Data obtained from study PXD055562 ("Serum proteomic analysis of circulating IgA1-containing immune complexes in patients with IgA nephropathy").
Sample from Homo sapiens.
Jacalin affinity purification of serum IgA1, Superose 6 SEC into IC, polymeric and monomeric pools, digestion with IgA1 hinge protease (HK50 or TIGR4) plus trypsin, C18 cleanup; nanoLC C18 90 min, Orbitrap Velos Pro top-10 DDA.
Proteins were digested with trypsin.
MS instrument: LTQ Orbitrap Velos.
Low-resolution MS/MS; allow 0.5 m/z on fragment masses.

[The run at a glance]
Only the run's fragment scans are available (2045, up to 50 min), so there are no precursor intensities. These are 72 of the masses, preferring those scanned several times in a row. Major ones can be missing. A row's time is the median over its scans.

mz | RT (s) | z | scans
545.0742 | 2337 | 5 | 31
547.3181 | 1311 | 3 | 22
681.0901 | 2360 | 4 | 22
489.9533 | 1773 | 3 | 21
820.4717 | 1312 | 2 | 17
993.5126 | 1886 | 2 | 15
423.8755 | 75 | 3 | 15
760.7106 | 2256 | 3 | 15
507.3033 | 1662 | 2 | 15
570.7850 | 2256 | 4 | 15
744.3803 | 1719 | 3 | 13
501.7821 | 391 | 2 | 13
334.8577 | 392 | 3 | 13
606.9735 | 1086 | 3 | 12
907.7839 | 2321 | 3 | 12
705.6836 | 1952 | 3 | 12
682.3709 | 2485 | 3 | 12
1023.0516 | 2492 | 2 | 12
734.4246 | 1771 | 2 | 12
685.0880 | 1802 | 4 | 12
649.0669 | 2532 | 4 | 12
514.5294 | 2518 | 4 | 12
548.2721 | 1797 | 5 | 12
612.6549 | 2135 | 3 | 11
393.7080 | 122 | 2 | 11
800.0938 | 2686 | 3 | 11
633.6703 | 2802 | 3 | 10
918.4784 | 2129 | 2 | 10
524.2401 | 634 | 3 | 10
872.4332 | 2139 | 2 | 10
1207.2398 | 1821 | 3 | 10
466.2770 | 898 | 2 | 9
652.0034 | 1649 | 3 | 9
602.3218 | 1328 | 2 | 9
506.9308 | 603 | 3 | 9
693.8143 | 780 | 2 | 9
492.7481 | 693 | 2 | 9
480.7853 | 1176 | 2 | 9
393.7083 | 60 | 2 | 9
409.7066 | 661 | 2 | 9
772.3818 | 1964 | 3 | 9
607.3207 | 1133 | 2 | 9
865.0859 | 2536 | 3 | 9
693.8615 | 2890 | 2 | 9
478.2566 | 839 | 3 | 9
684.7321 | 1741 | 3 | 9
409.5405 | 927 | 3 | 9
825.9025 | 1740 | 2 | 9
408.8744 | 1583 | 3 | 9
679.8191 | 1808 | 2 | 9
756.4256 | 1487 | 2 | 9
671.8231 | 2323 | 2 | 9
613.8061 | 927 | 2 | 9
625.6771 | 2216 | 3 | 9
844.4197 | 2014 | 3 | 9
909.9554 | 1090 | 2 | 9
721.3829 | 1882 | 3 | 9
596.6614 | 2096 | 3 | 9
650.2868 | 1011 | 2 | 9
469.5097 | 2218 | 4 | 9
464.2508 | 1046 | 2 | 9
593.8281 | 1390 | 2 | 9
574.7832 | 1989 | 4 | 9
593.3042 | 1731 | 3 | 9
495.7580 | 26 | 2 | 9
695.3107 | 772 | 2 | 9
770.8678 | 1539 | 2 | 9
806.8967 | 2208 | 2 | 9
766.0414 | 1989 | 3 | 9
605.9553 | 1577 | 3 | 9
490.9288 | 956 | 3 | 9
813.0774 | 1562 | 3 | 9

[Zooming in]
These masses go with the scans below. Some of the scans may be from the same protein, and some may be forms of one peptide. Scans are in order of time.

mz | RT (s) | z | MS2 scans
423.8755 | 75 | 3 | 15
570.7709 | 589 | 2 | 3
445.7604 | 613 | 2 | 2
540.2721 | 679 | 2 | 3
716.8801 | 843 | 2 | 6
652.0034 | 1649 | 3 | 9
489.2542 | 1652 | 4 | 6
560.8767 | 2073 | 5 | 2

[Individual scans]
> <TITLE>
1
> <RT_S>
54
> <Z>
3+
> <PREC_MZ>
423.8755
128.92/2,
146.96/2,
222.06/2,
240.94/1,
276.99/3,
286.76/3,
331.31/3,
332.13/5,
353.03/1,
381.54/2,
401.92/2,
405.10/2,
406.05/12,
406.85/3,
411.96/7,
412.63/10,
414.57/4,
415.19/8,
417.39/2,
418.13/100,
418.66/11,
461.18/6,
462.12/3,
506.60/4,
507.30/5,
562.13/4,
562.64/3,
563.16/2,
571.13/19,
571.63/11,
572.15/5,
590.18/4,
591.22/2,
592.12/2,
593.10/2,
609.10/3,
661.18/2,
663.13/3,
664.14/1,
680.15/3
Marked peaks: 418.13 y3+ +KDR | 680.15 y5+ +FD | 405.10 y6++ +E | 571.13 y9++ +AFL | 461.18 b4+ | 590.18 b5+ +E
Potential peptides:
- EAFLEFDKDR (0.90)
Protein: Calcium-binding protein 5 (CABP5, Q9NP86)

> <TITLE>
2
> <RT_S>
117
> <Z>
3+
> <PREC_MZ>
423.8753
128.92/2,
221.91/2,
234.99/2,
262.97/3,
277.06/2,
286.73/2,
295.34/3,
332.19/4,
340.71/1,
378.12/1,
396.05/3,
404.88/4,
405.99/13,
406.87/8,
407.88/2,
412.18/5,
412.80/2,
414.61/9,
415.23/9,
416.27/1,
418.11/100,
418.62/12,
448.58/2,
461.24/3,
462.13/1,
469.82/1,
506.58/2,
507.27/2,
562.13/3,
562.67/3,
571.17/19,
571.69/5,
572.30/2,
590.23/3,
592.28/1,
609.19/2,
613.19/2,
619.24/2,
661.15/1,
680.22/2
The same precursor as scan 1. Recurring here: that scan's b4+, b5+ and y9++.
Marked peaks: 571.17 y9++ | 461.24 b4+ | 590.23 b5+ +E
Potential peptides:
- EAFLEFDKDR (0.70)
- anything else (0.30)
Protein: Calcium-binding protein 5 (CABP5, Q9NP86), if the peptide is right

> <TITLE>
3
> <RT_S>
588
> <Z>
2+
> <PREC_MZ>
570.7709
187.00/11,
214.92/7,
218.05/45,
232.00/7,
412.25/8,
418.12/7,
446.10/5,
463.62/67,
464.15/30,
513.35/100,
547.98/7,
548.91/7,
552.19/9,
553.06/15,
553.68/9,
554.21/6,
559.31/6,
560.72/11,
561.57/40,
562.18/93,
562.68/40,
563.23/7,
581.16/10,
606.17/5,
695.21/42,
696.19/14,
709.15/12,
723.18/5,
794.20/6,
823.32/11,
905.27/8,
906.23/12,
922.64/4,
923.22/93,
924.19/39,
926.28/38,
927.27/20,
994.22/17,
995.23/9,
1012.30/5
Marked peaks: 218.05 y2+ +AK | 581.16 y5+ +YAE | 695.21 y6+ +N | 823.32 y7+ +K | 412.25 y7++ | 926.28 y8+ +C | 463.62 y8++ | 513.35 y9++ +V | 214.92 b2+ +DV | 446.10 b4+ +CK | 723.18 b6+ +NY | 794.20 b7+ +A | 923.22 b8+ +E | 994.22 b9+ +A | 905.27 b8-H2O+ | 906.23 b8-NH3+ | 187.00 a2+ | 561.57 precursor-H2O++ | 696.19 y6+ isotope | 924.19 b8+ isotope | 927.27 y8+ isotope | 995.23 b9+ isotope
Potential peptides:
- DVCKNYAEAK (0.99)
Protein: Albumin (ALB, P02768)

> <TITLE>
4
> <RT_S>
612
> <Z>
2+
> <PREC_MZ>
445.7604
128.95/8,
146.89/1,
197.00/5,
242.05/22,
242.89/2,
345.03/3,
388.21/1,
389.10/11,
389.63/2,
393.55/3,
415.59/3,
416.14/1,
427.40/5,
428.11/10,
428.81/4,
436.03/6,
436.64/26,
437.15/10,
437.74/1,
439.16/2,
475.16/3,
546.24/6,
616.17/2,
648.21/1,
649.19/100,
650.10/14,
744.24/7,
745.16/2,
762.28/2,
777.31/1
Marked peaks: 546.24 y5+ | 649.19 y6+ +C | 389.10 y7++ +K | 242.05 b2+ +LK | 345.03 b3+ +C | 416.14 b4+ +A | 744.24 b7+ +SLQ | 128.95 y1-H2O+ | 436.64 precursor-H2O++ | 650.10 y6+ isotope | 745.16 b7+ isotope
Potential peptides:
- LKCASLQK (0.99)
Protein: Albumin (ALB, P02768)

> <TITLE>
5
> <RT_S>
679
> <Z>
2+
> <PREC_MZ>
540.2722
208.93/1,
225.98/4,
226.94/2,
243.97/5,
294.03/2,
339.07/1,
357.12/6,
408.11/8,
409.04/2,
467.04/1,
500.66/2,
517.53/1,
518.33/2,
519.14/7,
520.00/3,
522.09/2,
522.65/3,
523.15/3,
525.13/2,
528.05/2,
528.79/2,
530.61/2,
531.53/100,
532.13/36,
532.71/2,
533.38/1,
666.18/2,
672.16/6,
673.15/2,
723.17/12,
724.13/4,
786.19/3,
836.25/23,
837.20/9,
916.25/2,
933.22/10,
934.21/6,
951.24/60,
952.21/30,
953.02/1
Marked peaks: 357.12 y3+ +LPK | 723.17 b6+ | 933.22 b8+ +LP | 836.25 b7+ or y7+ | 531.53 precursor-H2O++ | 532.13 precursor-NH3++ | 724.13 b6+ isotope | 934.21 b8+ isotope
Potential peptides:
- ENYQSTLPK (0.95)
Protein: Neurotrophin-3 (NTF3, P20783)

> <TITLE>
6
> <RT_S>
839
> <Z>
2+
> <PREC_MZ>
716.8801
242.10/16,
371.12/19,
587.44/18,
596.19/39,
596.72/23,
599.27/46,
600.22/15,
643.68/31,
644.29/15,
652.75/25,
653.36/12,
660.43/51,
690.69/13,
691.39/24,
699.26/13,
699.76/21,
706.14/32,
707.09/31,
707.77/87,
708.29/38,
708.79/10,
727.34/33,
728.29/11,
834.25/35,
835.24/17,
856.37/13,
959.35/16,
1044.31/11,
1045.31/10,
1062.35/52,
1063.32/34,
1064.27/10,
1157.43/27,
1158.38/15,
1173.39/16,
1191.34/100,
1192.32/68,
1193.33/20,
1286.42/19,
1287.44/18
Marked peaks: 599.27 y5+ | 727.34 y6+ +K | 856.37 y7+ +E | 959.35 y8+ +C | 1062.35 y9+ +C | 1191.34 y10+ +E | 596.19 y10++ | 660.43 y11++ +K | 242.10 b2+ +LK | 371.12 b3+ +E | 706.14 b6+ +CCE | 834.25 b7+ +K | 1044.31 b9+ +PL | 1157.43 b10+ +L | 1286.42 b11+ +E | 643.68 b11++ | 1173.39 y10-H2O+ | 707.77 precursor-H2O++ | 600.22 y5+ isotope | 728.29 y6+ isotope | 835.24 b7+ isotope | 1063.32 y9+ isotope | 1158.38 b10+ isotope | 1192.32 y10+ isotope | 1287.44 b11+ isotope
Potential peptides:
- LKECCEKPLLEK (0.99)
Protein: Albumin (ALB, P02768)

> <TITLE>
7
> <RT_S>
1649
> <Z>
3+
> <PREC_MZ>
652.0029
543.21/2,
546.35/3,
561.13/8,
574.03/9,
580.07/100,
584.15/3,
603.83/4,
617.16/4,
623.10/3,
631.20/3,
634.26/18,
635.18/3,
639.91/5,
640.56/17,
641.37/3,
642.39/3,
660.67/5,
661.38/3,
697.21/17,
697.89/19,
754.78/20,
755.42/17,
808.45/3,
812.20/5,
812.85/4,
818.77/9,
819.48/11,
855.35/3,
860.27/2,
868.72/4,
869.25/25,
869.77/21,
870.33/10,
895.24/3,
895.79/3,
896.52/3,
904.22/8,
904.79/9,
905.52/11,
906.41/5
Marked peaks: 634.26 y6+ | 697.21 y12++ | 754.78 y13++ +D | 818.77 y14++ +K | 869.77 y15++ +T | 561.13 b5+ | 904.79 b16++ | 580.07 y15+++ or b15+++ | 635.18 y6+ isotope
Potential peptides:
- SETKDLLFRDDTVCLAK (0.99)
Protein: Serotransferrin (TF, P02787)

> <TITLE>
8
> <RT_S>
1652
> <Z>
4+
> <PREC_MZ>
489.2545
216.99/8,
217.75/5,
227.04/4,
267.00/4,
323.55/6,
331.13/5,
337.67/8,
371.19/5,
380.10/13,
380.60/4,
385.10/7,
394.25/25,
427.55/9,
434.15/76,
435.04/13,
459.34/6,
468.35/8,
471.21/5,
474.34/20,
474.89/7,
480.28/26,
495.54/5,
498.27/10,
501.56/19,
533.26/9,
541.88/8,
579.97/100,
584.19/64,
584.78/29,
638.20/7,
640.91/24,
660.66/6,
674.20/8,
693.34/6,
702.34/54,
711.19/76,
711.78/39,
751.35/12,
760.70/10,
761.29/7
Marked peaks: 331.13 y3+ +LAK | 434.15 y4+ +C | 533.26 y5+ +V | 584.19 y10++ | 640.91 y11++ +L | 427.55 y11+++ | 216.99 b2+ +SE | 674.20 b6+ | 337.67 b6++ | 394.25 b7++ +L | 660.66 b11++ | 711.19 b12++ +T | 760.70 b13++ +V | 541.88 b14+++ +C | 702.34 b12-H2O++ | 579.97 y15+++ or b15+++ | 435.04 y4+ isotope
Potential peptides:
- SETKDLLFRDDTVCLAK (0.99)
Protein: Serotransferrin (TF, P02787)

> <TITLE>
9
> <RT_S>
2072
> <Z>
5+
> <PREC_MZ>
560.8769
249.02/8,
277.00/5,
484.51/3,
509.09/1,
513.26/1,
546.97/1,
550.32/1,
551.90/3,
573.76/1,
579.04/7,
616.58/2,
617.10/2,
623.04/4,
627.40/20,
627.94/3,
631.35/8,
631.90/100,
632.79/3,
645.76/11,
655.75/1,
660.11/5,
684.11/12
Marked peaks: 579.04 y15+++ | 645.76 y17+++ +SI | 684.11 y18+++ +D | 277.00 b2+ +YI | 623.04 b5+ +CEN | 249.02 a2+
Potential peptides:
- YICENQDSISSKLKECCEKPLLEK (0.90)
Protein: Albumin (ALB, P02768)

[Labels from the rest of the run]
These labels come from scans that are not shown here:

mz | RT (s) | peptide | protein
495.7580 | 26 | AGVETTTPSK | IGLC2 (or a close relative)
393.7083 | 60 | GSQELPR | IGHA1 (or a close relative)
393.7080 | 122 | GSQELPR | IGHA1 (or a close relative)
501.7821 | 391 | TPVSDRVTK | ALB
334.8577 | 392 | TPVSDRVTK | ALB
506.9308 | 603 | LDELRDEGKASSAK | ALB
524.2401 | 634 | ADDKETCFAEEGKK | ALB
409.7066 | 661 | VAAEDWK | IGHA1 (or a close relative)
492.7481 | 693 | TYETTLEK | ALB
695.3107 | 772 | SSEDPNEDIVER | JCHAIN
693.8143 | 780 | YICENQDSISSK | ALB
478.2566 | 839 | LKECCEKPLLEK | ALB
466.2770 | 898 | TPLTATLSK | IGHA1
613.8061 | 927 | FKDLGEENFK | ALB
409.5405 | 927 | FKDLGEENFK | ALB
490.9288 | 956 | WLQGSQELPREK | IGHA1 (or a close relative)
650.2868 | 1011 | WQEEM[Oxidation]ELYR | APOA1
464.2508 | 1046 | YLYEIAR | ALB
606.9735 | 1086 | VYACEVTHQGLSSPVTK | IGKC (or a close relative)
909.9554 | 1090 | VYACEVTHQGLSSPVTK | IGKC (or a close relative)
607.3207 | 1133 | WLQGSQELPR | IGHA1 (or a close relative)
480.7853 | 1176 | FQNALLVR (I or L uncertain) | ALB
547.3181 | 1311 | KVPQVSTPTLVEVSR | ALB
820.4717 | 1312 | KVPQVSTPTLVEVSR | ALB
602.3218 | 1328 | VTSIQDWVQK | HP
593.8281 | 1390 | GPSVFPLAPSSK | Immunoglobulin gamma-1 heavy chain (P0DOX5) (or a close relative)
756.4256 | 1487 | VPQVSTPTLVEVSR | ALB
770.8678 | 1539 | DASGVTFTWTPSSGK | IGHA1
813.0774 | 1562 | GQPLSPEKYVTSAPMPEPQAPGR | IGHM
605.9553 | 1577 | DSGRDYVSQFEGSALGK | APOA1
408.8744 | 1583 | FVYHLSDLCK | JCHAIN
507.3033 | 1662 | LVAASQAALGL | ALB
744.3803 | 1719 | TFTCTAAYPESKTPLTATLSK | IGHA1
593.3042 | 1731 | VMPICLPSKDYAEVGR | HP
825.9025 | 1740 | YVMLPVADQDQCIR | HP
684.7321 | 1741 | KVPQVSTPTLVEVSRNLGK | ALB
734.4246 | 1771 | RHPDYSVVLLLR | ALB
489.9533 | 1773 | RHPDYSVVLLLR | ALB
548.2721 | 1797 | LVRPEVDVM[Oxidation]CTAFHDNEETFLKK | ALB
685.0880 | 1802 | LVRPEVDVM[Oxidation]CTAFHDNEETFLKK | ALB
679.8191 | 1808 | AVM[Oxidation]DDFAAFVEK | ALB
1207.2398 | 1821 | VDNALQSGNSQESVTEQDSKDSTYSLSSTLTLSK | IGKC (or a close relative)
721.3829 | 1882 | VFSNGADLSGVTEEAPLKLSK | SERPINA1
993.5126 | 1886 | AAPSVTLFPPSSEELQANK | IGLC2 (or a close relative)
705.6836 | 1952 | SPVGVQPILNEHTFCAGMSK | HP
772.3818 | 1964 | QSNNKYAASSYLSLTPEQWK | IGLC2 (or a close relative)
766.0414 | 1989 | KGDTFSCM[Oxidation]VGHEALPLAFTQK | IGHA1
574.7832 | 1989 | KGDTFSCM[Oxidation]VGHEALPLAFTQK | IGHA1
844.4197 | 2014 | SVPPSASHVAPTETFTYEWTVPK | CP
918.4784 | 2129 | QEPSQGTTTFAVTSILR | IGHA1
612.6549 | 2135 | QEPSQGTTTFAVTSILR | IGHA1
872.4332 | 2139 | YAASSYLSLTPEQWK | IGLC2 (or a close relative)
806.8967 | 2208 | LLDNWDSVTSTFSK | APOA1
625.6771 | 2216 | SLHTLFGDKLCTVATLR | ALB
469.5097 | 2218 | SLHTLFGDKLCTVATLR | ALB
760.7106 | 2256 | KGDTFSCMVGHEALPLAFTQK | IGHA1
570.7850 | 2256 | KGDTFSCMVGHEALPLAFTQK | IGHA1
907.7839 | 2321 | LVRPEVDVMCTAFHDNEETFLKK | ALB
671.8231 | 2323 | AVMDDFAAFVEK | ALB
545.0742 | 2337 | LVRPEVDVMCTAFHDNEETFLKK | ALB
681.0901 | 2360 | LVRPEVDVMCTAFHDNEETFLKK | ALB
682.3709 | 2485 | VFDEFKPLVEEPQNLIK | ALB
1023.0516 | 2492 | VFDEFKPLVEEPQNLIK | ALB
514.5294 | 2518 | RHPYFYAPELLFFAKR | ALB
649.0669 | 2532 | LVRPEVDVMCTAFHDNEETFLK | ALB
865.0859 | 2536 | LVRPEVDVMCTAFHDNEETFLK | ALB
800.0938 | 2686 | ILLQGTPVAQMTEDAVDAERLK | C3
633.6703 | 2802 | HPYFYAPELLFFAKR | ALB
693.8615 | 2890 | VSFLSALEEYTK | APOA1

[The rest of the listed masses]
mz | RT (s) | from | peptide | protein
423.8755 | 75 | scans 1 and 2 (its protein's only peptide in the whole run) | EAFLEFDKDR | CABP5 (rests on one peptide)
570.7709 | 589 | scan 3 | DVCKNYAEAK | ALB
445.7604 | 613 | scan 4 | LKCASLQK | ALB
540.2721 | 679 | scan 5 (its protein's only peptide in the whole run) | ENYQSTLPK | NTF3 (rests on one peptide)
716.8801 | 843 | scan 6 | LKECCEKPLLEK | ALB
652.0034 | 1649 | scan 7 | SETKDLLFRDDTVCLAK | TF
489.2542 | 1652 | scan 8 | SETKDLLFRDDTVCLAK | TF
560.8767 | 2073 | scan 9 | YICENQDSISSKLKECCEKPLLEK | ALB
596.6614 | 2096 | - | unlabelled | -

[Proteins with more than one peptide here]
- Scans 3, 4, 6 and 9: 4 peptides of Albumin (ALB, P02768). These scans cover residues 222-229, 287-310 and 338-347 of its 609 residues.